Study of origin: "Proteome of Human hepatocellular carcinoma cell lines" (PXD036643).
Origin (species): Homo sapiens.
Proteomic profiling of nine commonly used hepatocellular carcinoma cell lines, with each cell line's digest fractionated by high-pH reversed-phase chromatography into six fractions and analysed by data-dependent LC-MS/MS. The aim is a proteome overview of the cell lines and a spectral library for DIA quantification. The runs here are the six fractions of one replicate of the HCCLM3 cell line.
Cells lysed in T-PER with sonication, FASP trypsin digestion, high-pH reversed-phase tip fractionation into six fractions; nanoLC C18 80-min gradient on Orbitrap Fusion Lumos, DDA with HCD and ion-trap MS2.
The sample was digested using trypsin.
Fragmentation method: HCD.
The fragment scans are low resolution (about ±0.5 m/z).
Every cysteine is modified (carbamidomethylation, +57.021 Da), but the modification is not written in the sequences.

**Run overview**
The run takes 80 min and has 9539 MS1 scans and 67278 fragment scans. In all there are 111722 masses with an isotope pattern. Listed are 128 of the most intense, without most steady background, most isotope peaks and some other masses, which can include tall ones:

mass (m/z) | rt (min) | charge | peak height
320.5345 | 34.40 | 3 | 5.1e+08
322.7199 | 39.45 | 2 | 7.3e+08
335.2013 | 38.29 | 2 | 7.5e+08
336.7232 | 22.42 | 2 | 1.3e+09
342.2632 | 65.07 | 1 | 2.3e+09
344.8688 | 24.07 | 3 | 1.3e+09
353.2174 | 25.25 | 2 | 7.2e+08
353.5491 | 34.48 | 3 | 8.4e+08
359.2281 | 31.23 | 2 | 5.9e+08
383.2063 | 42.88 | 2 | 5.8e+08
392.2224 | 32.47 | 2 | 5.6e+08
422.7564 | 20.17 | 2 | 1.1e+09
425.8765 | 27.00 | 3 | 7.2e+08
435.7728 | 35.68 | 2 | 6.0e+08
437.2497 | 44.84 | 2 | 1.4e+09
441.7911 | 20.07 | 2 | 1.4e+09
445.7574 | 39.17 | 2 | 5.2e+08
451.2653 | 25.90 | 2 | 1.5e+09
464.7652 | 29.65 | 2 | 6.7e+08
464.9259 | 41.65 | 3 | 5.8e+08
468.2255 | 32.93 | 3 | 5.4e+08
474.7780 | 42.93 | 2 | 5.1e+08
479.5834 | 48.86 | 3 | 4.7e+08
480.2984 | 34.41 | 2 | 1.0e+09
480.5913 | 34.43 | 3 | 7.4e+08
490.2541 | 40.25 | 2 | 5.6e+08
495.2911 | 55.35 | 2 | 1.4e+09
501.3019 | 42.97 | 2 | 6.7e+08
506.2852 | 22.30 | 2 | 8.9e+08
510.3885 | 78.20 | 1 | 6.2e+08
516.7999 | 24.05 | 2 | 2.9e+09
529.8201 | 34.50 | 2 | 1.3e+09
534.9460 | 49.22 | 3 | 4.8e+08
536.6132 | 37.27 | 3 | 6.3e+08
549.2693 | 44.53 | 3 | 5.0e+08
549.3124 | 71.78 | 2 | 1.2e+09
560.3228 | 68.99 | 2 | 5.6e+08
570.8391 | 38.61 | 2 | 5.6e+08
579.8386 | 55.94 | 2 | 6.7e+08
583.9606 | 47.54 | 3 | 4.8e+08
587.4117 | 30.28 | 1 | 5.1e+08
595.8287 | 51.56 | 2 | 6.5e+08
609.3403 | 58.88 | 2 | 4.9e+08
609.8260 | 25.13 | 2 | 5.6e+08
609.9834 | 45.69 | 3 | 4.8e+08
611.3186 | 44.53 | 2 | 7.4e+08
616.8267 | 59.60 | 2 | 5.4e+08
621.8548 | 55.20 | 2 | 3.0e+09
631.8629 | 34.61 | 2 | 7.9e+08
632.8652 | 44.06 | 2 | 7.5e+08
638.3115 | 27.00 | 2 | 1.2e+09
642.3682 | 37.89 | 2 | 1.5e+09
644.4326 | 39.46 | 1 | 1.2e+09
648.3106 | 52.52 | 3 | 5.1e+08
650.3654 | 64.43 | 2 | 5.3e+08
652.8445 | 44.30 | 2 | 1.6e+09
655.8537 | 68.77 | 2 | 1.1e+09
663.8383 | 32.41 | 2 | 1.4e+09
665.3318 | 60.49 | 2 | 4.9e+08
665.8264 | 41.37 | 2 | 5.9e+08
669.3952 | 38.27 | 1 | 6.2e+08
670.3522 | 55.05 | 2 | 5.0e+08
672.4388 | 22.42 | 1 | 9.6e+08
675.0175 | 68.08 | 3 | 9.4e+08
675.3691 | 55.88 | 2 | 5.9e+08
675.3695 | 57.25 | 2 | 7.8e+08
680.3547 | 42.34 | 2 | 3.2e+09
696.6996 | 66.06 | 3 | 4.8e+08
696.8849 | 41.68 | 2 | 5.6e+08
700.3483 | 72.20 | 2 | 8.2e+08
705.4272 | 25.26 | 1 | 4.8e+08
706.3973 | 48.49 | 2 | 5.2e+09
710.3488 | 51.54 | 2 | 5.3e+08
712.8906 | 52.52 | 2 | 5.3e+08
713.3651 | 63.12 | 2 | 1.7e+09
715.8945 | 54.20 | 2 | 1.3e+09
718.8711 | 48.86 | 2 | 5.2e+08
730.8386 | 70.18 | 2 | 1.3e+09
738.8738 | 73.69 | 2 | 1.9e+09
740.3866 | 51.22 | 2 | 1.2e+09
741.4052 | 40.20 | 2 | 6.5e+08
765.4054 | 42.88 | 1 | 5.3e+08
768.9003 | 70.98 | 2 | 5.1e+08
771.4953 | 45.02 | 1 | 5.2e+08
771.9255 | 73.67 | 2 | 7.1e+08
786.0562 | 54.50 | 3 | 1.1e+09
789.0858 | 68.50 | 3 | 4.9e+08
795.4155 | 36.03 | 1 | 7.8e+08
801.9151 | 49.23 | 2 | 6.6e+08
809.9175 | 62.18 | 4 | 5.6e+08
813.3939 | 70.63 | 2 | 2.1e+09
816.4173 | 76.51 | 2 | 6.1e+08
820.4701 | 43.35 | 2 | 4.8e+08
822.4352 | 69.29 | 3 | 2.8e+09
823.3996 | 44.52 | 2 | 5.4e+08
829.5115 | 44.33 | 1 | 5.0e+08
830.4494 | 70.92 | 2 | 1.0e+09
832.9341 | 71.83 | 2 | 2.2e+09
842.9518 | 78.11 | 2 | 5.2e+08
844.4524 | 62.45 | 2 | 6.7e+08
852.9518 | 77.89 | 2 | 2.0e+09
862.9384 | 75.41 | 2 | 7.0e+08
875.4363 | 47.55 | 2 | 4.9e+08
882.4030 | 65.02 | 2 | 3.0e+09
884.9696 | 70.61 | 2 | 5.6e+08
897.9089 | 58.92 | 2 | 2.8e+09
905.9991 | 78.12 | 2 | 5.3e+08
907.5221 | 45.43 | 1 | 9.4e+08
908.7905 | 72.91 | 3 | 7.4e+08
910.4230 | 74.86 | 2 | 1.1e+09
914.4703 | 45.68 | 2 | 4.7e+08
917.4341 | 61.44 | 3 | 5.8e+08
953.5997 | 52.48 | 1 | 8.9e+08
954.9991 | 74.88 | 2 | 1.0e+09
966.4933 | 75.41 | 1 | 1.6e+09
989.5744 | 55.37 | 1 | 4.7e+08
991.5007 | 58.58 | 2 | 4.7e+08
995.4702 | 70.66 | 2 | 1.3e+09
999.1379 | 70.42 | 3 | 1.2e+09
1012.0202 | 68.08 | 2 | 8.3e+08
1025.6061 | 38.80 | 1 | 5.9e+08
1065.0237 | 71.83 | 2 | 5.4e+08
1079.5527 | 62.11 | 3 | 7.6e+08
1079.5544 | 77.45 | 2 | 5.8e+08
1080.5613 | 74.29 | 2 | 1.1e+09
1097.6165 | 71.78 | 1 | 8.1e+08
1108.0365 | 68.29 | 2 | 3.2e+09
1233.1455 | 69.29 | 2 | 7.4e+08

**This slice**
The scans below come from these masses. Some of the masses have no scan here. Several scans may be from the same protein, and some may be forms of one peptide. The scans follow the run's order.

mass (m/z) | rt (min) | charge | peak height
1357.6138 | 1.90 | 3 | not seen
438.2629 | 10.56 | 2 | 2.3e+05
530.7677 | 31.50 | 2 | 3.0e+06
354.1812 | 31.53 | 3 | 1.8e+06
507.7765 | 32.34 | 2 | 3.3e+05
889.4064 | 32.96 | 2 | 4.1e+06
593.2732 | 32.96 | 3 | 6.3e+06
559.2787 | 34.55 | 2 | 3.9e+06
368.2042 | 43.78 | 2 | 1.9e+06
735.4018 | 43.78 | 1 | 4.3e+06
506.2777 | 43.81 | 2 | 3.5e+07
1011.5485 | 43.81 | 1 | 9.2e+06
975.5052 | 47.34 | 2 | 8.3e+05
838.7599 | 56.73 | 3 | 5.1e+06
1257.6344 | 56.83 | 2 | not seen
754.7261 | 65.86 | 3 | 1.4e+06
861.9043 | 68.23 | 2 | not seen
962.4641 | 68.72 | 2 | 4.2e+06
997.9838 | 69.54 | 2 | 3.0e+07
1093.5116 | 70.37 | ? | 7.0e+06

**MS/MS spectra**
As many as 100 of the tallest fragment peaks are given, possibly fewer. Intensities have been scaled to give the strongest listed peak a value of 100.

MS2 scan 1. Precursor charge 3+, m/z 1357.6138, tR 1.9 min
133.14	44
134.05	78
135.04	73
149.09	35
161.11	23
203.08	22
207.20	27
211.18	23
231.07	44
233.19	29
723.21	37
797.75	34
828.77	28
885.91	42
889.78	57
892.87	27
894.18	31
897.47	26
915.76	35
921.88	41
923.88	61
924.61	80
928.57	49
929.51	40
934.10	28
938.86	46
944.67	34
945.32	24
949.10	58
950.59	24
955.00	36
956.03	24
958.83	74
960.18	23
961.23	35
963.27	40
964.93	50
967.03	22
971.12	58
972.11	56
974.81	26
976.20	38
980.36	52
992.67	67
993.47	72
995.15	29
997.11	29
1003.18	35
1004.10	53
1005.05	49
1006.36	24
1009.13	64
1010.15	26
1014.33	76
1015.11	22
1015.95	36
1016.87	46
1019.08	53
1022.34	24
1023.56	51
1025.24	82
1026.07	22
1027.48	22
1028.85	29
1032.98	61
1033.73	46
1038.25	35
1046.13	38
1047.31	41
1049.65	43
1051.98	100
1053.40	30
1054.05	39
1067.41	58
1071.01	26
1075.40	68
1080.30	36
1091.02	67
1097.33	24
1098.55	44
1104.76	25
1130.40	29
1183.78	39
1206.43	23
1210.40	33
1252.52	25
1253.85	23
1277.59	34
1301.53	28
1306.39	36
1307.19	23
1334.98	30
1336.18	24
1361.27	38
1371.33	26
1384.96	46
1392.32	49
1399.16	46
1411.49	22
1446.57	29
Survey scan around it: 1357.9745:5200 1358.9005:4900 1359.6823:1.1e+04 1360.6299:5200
Peak assignments: none
Peptide matches: unidentified

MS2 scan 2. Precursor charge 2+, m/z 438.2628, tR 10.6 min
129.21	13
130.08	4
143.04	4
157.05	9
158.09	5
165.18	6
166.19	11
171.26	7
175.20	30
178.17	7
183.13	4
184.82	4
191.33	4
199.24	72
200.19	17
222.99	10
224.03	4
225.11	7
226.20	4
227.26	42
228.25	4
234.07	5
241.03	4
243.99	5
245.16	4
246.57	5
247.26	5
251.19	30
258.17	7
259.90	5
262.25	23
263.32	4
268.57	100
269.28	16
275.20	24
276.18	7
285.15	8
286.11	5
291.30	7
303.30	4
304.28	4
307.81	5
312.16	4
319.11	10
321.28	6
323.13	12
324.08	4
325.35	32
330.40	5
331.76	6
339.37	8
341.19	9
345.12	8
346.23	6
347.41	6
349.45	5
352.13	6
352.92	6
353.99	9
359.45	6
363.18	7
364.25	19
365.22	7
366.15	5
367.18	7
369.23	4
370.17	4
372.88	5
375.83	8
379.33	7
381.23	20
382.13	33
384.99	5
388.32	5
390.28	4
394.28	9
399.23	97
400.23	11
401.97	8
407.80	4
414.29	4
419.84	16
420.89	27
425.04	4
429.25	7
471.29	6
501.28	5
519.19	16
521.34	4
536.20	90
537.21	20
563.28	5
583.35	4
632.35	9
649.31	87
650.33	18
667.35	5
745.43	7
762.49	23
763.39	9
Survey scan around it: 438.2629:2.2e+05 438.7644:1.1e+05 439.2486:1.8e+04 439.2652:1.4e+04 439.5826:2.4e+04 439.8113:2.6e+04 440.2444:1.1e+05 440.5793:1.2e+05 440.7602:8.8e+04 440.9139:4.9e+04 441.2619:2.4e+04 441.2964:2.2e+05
Peak assignments:
175.20	y1 +R
262.25	y2 +S
399.23	y3 +H
536.20	y4 +H
268.57	y4++
649.31	y5 +I
325.35	y5++
762.49	y6 +L
382.13	y6++
227.26	b2 +IL
381.23	y3-H2O
632.35	y5-NH3
745.43	y6-NH3
199.24	a2
400.23	y3 isotope
537.21	y4 isotope
650.33	y5 isotope
763.39	y6 isotope
Peptide matches:
1) ILIHHSR (confidence 0.99)

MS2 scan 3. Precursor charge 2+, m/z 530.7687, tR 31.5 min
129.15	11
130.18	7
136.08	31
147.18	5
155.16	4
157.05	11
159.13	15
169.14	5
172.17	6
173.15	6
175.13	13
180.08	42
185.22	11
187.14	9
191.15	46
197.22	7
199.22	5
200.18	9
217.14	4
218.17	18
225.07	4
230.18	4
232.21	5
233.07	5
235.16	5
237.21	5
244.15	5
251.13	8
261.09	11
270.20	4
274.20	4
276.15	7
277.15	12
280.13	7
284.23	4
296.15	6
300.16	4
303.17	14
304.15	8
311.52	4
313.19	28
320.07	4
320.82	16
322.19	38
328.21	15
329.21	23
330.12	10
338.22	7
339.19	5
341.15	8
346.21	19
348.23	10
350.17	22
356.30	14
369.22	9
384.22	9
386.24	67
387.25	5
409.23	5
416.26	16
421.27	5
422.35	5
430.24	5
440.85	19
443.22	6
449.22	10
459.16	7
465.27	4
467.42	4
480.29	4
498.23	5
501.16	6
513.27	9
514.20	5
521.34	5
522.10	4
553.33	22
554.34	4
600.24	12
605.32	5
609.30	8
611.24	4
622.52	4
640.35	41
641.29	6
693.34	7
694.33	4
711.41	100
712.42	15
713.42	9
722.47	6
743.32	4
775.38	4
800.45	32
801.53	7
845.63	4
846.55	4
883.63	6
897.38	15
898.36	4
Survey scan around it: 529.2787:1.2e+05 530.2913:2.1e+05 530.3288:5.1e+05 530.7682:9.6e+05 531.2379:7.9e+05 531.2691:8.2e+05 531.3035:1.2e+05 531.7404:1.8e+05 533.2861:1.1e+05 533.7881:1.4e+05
Peak assignments:
175.13	y1 +R
232.21	y2 +G
303.17	y3 +A
416.26	y4 +L
553.33	y5 +H
277.15	y5++
640.35	y6 +S
320.82	y6++
711.41	y7 +A
356.30	y7++
897.38	y8 +W
449.22	y8++
350.17	b2 +YW
421.27	b3 +A
157.05	y1-H2O
693.34	y7-H2O
322.19	a2
159.13	imm(W)
554.34	y5 isotope
641.29	y6 isotope
712.42	y7 isotope
898.36	y8 isotope
Peptide matches:
1) YWASHLAGR (confidence 0.99)

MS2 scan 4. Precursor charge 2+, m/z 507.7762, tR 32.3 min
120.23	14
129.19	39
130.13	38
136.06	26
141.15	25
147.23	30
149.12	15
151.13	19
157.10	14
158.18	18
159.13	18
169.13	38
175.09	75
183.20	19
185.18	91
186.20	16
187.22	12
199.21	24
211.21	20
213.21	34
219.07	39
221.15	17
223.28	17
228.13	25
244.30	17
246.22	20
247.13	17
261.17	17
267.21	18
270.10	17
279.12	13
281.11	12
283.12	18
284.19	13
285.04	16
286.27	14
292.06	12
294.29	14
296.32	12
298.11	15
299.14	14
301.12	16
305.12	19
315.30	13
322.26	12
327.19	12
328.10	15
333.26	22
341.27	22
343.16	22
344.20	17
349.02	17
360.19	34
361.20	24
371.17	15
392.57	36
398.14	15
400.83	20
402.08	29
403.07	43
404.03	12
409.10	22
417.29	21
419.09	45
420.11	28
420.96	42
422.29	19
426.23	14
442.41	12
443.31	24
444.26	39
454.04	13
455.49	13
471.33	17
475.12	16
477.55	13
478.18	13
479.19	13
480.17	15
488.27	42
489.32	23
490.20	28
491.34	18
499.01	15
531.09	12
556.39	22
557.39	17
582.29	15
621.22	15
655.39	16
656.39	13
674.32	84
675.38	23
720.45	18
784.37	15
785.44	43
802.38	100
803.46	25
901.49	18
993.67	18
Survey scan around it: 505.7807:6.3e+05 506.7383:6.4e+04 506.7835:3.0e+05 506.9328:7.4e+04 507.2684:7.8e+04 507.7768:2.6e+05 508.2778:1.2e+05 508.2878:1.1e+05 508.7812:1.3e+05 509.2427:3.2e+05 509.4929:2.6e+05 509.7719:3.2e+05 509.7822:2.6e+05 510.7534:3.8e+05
Peak assignments:
175.09	y1 +R
246.22	y2 +A
360.19	y3 +N
488.27	y4 +Q
674.32	y5 +W
802.38	y6 +Q
901.49	y7 +V
213.21	b2 +LV
341.27	b3 +Q
655.39	b5 +WQ
157.10	y1-H2O
228.13	y2-H2O
343.16	y3-NH3
185.18	a2
499.01	precursor-H2O++
159.13	imm(W)
675.38	y5 isotope
803.46	y6 isotope
Peptide matches:
1) LVQWQNAR (confidence 0.99)

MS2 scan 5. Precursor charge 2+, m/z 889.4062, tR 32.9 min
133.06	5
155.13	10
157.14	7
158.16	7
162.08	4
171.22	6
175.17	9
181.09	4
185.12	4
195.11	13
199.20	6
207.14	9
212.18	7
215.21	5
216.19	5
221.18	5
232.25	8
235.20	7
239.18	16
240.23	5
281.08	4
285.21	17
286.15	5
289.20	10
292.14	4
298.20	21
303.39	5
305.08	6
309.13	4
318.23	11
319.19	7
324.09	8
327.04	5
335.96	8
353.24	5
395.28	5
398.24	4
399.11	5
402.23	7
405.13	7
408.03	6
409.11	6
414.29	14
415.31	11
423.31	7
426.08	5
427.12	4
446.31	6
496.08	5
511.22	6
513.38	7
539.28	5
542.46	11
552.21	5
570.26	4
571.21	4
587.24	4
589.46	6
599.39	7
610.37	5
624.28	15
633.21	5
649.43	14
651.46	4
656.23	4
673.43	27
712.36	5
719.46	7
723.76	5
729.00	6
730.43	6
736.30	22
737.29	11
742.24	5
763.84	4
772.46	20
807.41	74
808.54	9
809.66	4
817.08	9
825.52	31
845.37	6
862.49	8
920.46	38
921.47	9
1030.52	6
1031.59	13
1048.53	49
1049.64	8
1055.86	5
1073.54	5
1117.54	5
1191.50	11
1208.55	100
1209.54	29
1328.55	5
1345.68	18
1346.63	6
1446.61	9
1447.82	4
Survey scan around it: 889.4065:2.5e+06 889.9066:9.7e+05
Peak assignments:
175.17	y1 +R
232.25	y2 +G
319.19	y3 +S
649.43	y6 +GCL
736.30	y7 +S
807.41	y8 +A
920.46	y9 +I
1048.53	y10 +Q
1208.55	y11 +C
1345.68	y12 +H
673.43	y12++
1446.61	y13 +T
772.46	y14++ +P
235.20	b2 +FS
570.26	b5 +PTH
157.14	y1-H2O
215.21	y2-NH3
414.29	y4-H2O
1030.52	y10-H2O
1031.59	y10-NH3
1191.50	y11-NH3
552.21	b5-H2O
712.36	b6-H2O
207.14	a2
405.13	a4
737.29	y7 isotope
808.54	y8 isotope
921.47	y9 isotope
1049.64	y10 isotope
1209.54	y11 isotope
Peptide matches:
1) FSPTHCQIASGCLSGR (confidence 0.99)

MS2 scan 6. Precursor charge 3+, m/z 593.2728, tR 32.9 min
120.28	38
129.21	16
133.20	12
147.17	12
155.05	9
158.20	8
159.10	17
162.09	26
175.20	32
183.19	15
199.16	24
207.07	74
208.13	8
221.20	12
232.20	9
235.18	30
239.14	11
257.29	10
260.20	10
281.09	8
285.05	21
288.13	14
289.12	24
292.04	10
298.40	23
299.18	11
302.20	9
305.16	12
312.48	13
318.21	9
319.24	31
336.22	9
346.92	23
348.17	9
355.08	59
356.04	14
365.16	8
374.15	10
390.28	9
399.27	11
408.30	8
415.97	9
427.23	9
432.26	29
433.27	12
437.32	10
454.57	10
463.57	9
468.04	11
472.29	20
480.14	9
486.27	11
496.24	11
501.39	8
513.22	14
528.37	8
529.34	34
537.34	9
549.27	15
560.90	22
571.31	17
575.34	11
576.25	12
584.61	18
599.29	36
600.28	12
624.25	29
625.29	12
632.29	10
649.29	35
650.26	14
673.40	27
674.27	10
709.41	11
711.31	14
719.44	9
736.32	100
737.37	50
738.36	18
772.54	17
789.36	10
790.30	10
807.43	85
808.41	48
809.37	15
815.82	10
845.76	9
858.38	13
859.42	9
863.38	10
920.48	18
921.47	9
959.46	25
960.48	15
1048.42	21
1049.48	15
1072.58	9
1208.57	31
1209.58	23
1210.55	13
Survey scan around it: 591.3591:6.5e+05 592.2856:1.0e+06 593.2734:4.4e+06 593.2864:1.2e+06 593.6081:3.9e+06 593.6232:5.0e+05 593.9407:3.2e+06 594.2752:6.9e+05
Same neutral mass as scan 5, at another charge and at about the same time. The peaks in common include that scan's y3, y6, y7, y8, y9, y11, y12++ and y14++.
Peak assignments:
175.20	y1 +R
232.20	y2 +G
319.24	y3 +S
432.26	y4 +L
649.29	y6 +GC
736.32	y7 +S
807.43	y8 +A
920.48	y9 +I
1208.57	y11 +CQ
673.40	y12++ +H
772.54	y14++ +PT
815.82	y15++ +S
235.18	b2 +FS
858.38	b7
486.27	b8++ +I
302.20	y3-NH3
575.34	y5-NH3
632.29	y6-NH3
207.07	a2
120.28	imm(F)
650.26	y6 isotope
737.37	y7 isotope
808.41	y8 isotope
859.42	b7 isotope
921.47	y9 isotope
1209.58	y11 isotope
Peptide matches:
1) FSPTHCQIASGCLSGR (confidence 0.99)

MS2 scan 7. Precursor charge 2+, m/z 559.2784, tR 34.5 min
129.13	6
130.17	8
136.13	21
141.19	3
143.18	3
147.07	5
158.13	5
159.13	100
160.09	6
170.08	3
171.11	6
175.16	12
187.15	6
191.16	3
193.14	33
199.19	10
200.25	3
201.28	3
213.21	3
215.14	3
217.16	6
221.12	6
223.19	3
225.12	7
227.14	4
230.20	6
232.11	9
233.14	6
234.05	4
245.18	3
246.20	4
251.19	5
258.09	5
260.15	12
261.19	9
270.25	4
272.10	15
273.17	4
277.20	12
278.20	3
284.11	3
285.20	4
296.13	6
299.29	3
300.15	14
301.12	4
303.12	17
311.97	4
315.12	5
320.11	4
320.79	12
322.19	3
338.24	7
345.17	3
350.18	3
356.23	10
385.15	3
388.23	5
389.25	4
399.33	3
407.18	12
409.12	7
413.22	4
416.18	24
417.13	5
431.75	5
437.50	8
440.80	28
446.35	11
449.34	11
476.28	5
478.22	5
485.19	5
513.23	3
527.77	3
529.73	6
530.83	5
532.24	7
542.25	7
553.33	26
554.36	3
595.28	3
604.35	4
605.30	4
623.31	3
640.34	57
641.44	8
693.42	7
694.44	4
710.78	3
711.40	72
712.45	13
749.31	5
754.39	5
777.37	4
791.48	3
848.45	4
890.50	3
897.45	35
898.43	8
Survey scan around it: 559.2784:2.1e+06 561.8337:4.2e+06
Relative to scan 3, the neutral mass is about 57.02 Da heavier. Recurring here: that scan's y5, y5++, y6, y6++, y7, y7++, y8 and y8++. Moved by the same mass: scan 3's b2 to 407.18 (b3 here), b3 to 478.22 (b4 here).
Peak assignments:
175.16	y1 +R
232.11	y2 +G
303.12	y3 +A
416.18	y4 +L
553.33	y5 +H
277.20	y5++
640.34	y6 +S
320.79	y6++
711.40	y7 +A
356.23	y7++
897.45	y8 +W
449.34	y8++
221.12	b2 +GY
407.18	b3 +W
478.22	b4 +A
215.14	y2-NH3
623.31	y6-NH3
193.14	a2
136.13	imm(Y)
159.13	imm(W)
417.13	y4 isotope
554.36	y5 isotope
641.44	y6 isotope
712.45	y7 isotope
898.43	y8 isotope
Peptide matches:
1) GYWASHLAGR (confidence 0.99)

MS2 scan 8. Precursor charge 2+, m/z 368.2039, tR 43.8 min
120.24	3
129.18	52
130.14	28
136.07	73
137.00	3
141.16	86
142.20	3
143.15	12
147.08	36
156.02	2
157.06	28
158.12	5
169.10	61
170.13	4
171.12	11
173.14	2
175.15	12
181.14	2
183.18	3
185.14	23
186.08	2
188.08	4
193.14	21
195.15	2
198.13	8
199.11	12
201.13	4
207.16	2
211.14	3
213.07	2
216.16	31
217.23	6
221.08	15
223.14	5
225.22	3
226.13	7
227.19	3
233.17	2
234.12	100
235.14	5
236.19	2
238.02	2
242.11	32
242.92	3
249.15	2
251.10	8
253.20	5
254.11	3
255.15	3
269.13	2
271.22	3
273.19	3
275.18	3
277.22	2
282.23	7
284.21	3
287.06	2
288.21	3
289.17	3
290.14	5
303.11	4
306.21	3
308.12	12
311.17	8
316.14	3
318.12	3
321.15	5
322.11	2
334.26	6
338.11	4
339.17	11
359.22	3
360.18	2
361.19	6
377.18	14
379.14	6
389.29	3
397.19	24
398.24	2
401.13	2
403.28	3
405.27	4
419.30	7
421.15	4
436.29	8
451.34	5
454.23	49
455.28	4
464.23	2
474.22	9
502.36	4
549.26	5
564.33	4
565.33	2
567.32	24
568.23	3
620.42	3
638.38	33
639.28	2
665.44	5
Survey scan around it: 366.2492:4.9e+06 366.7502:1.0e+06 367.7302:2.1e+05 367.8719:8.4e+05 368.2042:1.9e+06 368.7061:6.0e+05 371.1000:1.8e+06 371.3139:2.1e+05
Peak assignments:
147.08	y1 +K
234.12	y2 +S
397.19	y3 +Y
454.23	y4 +G
567.32	y5 +L
638.38	y6 +A
169.10	b2 +PA
282.23	b3 +L
339.17	b4 +G
129.18	y1-H2O
216.16	y2-H2O
549.26	y5-H2O
321.15	b4-H2O
141.16	a2
474.22	a5
136.07	imm(Y)
398.24	y3 isotope
455.28	y4 isotope
568.23	y5 isotope
639.28	y6 isotope
Peptide matches:
1) PALGYSK (confidence 0.99)

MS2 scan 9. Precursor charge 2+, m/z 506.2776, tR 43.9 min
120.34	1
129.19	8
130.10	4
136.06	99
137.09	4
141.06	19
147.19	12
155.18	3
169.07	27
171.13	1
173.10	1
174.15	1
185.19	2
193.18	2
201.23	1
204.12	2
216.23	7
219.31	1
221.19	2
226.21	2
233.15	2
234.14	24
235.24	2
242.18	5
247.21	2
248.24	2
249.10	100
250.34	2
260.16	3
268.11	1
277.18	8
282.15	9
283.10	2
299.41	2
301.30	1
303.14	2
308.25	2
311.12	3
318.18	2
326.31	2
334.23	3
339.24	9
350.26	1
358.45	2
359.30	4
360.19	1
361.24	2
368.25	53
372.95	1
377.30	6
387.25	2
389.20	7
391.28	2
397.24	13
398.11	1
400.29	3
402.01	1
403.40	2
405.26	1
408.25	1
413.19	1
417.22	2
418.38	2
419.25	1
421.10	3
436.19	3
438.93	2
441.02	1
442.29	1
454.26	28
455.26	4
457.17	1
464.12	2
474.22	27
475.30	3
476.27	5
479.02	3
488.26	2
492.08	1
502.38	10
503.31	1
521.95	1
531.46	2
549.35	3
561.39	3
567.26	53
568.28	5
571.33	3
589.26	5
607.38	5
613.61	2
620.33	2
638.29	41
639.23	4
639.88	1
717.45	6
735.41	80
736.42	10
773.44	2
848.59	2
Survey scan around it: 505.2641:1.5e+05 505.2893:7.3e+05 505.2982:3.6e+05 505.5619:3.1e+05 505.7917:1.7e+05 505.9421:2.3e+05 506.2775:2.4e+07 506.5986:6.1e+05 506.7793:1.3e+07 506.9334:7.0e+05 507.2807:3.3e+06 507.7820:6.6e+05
Compared with scan 8, this peptide measures about 276.15 Da heavier. The two peak together, so the shorter may have broken off the longer in the ion source. Shared peaks include scan 8's y1, y2, y3, y4, y5 and y6.
Peak assignments:
147.19	y1 +K
234.14	y2 +S
397.24	y3 +Y
454.26	y4 +G
567.26	y5 +L
638.29	y6 +A
735.41	y7 +P
368.25	y7++
277.18	b2 +YL
129.19	y1-H2O
216.23	y2-H2O
436.19	y4-H2O
549.35	y5-H2O
717.45	y7-H2O
249.10	a2
417.22	a4
398.11	y3 isotope
455.26	y4 isotope
568.28	y5 isotope
639.23	y6 isotope
736.42	y7 isotope
Peptide matches:
1) YLPALGYSK (confidence 0.99)

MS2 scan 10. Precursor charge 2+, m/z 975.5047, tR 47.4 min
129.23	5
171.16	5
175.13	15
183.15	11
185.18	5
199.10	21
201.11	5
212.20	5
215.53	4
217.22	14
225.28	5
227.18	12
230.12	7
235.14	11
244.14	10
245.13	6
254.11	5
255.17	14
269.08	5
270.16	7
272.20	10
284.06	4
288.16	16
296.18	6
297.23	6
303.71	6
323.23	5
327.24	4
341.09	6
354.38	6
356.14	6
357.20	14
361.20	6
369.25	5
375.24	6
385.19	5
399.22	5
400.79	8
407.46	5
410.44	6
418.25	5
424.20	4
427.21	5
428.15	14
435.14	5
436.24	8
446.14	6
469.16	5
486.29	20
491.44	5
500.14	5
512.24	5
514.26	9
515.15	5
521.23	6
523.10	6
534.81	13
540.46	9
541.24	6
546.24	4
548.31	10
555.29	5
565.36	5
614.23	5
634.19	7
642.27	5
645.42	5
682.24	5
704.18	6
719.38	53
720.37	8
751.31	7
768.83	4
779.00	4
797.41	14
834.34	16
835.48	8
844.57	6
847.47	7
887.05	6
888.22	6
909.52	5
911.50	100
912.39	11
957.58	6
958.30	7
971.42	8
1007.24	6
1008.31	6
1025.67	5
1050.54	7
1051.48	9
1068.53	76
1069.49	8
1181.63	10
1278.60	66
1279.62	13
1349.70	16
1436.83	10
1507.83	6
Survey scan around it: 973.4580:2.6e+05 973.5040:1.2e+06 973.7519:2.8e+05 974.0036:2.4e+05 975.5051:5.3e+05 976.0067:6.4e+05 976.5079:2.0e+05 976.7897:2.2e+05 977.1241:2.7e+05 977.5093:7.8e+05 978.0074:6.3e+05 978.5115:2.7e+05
Peak assignments:
175.13	y1 +R
272.20	y2 +P
435.14	y3 +Y
548.31	y4 +L
719.38	y6 +GN
834.34	y7 +D
971.42	y8 +H
1068.53	y9 +P
534.81	y9++
1181.63	y10 +I
1278.60	y11 +P
1349.70	y12 +A
1436.83	y13 +S
1507.83	y14 +A
227.18	b2 +IL
514.26	b5 +SEA
254.11	y2-H2O
255.17	y2-NH3
418.25	y3-NH3
1050.54	y9-H2O
1051.48	y9-NH3
296.18	b3-H2O
751.31	b8-H2O
199.10	a2
486.29	a5
720.37	y6 isotope
835.48	y7 isotope
1069.49	y9 isotope
1279.62	y11 isotope
Peptide matches:
1) ILSEASAPIPHDGNLYPR (confidence 0.99)

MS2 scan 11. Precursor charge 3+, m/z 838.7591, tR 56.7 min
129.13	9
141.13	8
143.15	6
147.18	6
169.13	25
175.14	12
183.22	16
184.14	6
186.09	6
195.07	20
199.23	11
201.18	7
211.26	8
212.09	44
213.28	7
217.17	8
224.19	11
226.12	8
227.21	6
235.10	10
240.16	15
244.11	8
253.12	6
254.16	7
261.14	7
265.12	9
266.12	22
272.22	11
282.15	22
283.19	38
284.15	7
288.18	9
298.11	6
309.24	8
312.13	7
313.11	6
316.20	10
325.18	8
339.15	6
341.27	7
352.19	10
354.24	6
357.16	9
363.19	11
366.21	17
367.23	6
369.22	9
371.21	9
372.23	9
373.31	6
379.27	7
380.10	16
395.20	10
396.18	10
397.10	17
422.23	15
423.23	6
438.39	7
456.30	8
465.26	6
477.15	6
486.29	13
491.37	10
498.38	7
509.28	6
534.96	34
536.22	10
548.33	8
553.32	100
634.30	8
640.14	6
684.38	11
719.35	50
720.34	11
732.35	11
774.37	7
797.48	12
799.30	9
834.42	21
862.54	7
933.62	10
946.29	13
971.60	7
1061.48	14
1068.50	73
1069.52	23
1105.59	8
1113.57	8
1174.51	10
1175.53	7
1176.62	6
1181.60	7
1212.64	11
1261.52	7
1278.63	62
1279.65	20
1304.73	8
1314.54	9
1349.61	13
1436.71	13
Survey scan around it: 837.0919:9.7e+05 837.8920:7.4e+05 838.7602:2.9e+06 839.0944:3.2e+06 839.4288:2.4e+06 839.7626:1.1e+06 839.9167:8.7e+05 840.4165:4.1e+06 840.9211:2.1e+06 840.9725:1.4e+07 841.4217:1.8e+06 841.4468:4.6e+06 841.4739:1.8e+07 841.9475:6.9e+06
Relative to scan 10, this peptide measures about 564.26 Da heavier. The peaks in common include that scan's y7, y8, y9, y9++, y10, y11, y12 and y13.
Peak assignments:
175.14	y1 +R
272.22	y2 +P
548.33	y4 +LY
719.35	y6 +GN
834.42	y7 +D
971.60	y8 +H
486.29	y8++
1068.50	y9 +P
534.96	y9++
1181.60	y10 +I
1278.63	y11 +P
1349.61	y12 +A
1436.71	y13 +S
862.54	y16++ +SEA
212.09	b2 +NP
283.19	b3 +A
397.10	b4 +N
199.23	b4++
254.16	y2-H2O
195.07	b2-NH3
265.12	b3-H2O
266.12	b3-NH3
380.10	b4-NH3
477.15	b5-NH3
774.37	b8-NH3
1061.48	b11-NH3
720.34	y6 isotope
1069.52	y9 isotope
1279.65	y11 isotope
Peptide matches:
1) NPANPAILSEASAPIPHDGNLYPR (confidence 0.99)

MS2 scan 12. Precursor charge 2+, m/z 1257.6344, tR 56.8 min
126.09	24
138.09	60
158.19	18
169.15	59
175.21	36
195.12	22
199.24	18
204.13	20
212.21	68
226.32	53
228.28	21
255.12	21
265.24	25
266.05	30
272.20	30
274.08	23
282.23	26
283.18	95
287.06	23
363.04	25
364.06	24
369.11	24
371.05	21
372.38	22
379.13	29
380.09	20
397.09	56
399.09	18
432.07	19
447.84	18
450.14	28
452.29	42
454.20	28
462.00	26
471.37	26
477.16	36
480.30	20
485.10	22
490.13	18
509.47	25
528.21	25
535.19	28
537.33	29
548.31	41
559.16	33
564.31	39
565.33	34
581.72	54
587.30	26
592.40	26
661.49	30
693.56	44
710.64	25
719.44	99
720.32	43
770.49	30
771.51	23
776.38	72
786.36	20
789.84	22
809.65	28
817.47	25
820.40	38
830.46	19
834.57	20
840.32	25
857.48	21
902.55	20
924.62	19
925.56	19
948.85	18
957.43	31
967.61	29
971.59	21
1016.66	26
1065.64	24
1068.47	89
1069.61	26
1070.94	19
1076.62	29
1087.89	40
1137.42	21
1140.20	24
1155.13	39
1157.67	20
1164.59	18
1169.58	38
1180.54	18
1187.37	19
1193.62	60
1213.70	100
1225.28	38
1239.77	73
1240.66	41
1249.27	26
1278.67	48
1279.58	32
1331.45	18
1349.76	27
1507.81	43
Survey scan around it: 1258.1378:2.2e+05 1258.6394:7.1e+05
Same neutral mass as scan 11, at another charge and at about the same time. Shared peaks include that scan's y2, y4, y6, y7, y8, y9, y11 and y12.
Peak assignments:
175.21	y1 +R
272.20	y2 +P
548.31	y4 +LY
719.44	y6 +GN
834.57	y7 +D
971.59	y8 +H
1068.47	y9 +P
1278.67	y11 +PI
1349.76	y12 +A
1507.81	y14 +AS
212.21	b2 +NP
283.18	b3 +A
397.09	b4 +N
1164.59	y10-NH3
195.12	b2-NH3
265.24	b3-H2O
379.13	b4-H2O
477.16	b5-NH3
369.11	a4
537.33	a6
255.12	a3 or y2-NH3
720.32	y6 isotope
1069.61	y9 isotope
1279.58	y11 isotope
Peptide matches:
1) NPANPAILSEASAPIPHDGNLYPR (confidence 0.99)

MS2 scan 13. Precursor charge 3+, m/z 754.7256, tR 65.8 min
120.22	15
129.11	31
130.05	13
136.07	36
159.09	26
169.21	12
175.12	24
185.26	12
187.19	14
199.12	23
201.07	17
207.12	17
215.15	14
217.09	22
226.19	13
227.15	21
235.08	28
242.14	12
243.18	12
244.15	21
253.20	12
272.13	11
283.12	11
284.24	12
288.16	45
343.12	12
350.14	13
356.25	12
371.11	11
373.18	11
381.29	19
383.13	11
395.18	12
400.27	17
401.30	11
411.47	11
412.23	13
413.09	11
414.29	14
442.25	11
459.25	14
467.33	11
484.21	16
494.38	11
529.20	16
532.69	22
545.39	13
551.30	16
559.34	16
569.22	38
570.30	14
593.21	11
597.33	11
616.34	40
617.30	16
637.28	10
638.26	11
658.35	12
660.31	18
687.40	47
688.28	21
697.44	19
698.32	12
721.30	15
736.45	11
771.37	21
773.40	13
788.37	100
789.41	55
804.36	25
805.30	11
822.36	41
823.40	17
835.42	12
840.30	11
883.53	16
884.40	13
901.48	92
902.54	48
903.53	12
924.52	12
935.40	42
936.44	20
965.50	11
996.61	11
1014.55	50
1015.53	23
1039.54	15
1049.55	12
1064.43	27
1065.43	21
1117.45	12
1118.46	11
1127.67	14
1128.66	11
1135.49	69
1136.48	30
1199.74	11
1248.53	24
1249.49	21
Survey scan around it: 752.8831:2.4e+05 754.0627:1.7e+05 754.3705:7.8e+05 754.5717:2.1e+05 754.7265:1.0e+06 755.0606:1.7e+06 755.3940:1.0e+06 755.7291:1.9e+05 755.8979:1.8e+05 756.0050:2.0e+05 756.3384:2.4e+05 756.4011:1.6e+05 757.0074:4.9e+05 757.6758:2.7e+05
Peak assignments:
244.15	y2 +PK
400.27	y3 +R
529.20	y4 +E
616.34	y5 +S
687.40	y6 +A
788.37	y7 +T
901.48	y8 +L
1014.55	y9 +L
1127.67	y10 +L
721.30	b6
822.36	b7 +T
935.40	b8 +L
1064.43	b9 +E
532.69	b9++
1135.49	b10 +A
1248.53	b11 +L
129.11	y1-H2O
227.15	y2-NH3
883.53	y8-H2O
996.61	y9-H2O
373.18	b3-NH3
1117.45	b10-H2O
771.37	y7-NH3 or y14++
617.30	y5 isotope
688.28	y6 isotope
789.41	y7 isotope
823.40	b7 isotope
902.54	y8 isotope
936.44	b8 isotope
1015.53	y9 isotope
1065.43	b9 isotope
1118.46	b10-H2O isotope
1128.66	y10 isotope
1136.48	b10 isotope
1249.49	b11 isotope
Peptide matches:
1) KTCESDTLEALLLTASERPK (confidence 0.99)

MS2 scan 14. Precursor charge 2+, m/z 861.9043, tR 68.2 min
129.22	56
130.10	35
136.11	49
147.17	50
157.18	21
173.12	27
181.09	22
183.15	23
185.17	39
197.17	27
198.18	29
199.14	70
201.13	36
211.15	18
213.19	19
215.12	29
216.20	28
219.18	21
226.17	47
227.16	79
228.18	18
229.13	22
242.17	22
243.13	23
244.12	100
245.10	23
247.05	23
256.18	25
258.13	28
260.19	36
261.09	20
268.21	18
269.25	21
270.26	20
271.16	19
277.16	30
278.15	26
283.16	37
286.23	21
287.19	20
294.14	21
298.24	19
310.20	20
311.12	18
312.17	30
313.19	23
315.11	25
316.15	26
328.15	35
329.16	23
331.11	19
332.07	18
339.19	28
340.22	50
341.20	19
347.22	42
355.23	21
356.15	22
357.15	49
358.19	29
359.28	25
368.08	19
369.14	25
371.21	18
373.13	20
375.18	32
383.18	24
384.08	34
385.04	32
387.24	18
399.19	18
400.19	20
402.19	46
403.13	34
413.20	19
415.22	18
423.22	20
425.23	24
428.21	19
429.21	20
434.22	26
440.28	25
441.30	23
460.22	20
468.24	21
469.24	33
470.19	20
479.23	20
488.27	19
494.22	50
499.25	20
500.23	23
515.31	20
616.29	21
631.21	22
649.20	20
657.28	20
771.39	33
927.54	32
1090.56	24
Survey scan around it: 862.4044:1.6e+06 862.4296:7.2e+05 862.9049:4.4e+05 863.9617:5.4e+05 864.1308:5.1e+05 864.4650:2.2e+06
Peak assignments:
147.17	y1 +K
260.19	y2 +I
347.22	y3 +S
494.22	y4 +F
657.28	y5 +Y
771.39	y6 +N
927.54	y8 +GV
1090.56	y9 +Y
244.12	b2 +QD
357.15	b3 +L
242.17	y2-H2O
243.13	y2-NH3
226.17	b2-H2O
339.19	b3-H2O
340.22	b3-NH3
468.24	b4-H2O
469.24	b4-NH3
616.29	b5-NH3
136.11	imm(Y)
Peptide matches:
1) QDLEM[+15.9949]YGVNYFSIK (confidence 0.99)

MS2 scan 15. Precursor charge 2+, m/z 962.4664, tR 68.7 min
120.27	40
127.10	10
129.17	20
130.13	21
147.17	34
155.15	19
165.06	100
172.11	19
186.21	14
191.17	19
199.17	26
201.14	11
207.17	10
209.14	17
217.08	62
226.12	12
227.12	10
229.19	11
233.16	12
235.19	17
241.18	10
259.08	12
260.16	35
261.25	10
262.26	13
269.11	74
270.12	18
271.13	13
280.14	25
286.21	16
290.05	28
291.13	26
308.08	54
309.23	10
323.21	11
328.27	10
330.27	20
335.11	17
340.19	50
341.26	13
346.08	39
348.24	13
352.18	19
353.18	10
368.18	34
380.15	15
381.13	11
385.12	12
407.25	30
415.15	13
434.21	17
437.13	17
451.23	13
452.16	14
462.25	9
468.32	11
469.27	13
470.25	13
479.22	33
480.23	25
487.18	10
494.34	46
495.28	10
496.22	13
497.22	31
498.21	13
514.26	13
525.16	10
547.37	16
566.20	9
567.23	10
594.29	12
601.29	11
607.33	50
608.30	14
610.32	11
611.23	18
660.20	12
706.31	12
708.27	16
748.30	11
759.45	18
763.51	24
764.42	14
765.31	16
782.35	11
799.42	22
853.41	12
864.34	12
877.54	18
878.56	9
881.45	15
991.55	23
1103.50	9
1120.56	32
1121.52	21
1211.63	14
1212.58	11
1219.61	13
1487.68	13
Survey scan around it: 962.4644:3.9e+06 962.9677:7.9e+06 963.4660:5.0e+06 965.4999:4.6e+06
Peak assignments:
147.17	y1 +K
260.16	y2 +I
407.25	y3 +F
494.34	y4 +S
607.33	y5 +L
706.31	y6 +V
763.51	y7 +G
877.54	y8 +N
991.55	y9 +N
1120.56	y10 +E
1219.61	y11 +V
610.32	y11++
1487.68	y14 +PGN
308.08	b2 +FC
437.13	b3 +E
129.17	y1-H2O
290.05	b2-H2O
280.14	a2
495.28	y4 isotope
608.30	y5 isotope
764.42	y7 isotope
878.56	y8 isotope
1121.52	y10 isotope
Peptide matches:
1) FCEPGNVENNGVLSFIK (confidence 0.99)

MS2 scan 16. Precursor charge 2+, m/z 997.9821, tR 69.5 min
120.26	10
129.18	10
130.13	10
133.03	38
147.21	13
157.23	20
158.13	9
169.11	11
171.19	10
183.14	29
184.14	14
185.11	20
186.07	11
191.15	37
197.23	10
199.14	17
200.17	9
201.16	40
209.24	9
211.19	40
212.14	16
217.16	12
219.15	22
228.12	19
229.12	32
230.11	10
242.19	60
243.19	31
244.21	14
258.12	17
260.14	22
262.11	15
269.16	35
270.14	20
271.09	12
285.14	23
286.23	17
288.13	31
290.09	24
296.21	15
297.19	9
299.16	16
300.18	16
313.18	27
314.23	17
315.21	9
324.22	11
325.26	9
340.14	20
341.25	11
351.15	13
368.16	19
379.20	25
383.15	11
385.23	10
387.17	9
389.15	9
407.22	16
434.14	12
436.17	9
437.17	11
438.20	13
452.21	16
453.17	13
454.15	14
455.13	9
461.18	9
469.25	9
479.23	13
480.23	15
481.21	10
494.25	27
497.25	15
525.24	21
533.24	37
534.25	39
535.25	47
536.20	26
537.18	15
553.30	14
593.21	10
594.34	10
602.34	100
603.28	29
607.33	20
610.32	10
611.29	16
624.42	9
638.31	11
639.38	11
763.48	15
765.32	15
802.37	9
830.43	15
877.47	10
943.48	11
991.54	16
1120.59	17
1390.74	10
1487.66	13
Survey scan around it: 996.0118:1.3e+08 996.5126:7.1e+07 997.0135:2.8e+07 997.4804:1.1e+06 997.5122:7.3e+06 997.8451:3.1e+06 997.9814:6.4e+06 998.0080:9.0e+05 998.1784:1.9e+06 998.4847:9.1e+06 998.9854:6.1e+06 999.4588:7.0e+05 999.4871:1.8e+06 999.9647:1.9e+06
Against scan 15, this peptide measures about 71.03 Da heavier. Recurring here: scan 15's y4, y5, y7, y8, y9, y10, y11++ and y14. Moved by the same mass: scan 15's b2 to 379.20 (b3 here).
Peak assignments:
147.21	y1 +K
260.14	y2 +I
407.22	y3 +F
494.25	y4 +S
607.33	y5 +L
763.48	y7 +GV
877.47	y8 +N
991.54	y9 +N
1120.59	y10 +E
610.32	y11++ +V
1390.74	y13 +GN
1487.66	y14 +P
219.15	b2 +AF
379.20	b3 +C
129.18	y1-H2O
242.19	y2-H2O
201.16	b2-H2O
191.15	a2
351.15	a3
480.23	a4
120.26	imm(F)
Peptide matches:
1) AFCEPGNVENNGVLSFIK (confidence 0.99)

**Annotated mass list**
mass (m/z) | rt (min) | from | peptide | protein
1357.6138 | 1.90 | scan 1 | not assigned | -
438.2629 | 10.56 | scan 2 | ILIHHSR | MON2
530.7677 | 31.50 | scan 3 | YWASHLAGR | UGGT1
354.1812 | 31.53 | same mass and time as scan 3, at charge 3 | YWASHLAGR | UGGT1
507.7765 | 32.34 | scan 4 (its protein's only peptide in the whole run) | LVQWQNAR | SZT2 (rests on one peptide)
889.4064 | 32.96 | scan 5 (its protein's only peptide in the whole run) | FSPTHCQIASGCLSGR | DCAF10 (rests on one peptide)
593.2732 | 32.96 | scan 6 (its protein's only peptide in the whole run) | FSPTHCQIASGCLSGR | DCAF10 (rests on one peptide)
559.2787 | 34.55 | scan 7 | GYWASHLAGR | UGGT1
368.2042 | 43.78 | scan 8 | PALGYSK | YARS1
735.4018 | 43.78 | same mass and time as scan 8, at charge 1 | PALGYSK | YARS1
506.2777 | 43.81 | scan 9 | YLPALGYSK | YARS1
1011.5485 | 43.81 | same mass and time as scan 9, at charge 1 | YLPALGYSK | YARS1
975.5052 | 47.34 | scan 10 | ILSEASAPIPHDGNLYPR | SDCBP
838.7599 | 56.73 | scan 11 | NPANPAILSEASAPIPHDGNLYPR | SDCBP
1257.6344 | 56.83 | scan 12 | NPANPAILSEASAPIPHDGNLYPR | SDCBP
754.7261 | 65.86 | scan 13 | KTCESDTLEALLLTASERPK | UGGT1
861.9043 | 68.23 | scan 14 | QDLEM[+15.9949]YGVNYFSIK | MSN
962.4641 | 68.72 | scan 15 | FCEPGNVENNGVLSFIK | YARS1
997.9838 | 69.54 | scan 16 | AFCEPGNVENNGVLSFIK | YARS1
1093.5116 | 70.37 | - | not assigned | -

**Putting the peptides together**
- Scans 3, 7 and 13: 3 peptides of UDP-glucose:glycoprotein glucosyltransferase 1 (UGGT1, Q9NYU2). These scans cover residues 157-176 and 1401-1410 of its 1555 residues.
- Scans 8, 9, 15 and 16: 4 peptides of Tyrosine--tRNA ligase, cytoplasmic (YARS1, P54577). These scans cover residues 198-206 and 248-265 of its 528 residues.
- Scans 10, 11 and 12: 2 peptides of Syntenin-1 (SDCBP, O00560). These scans cover residues 25-48 of its 298 residues.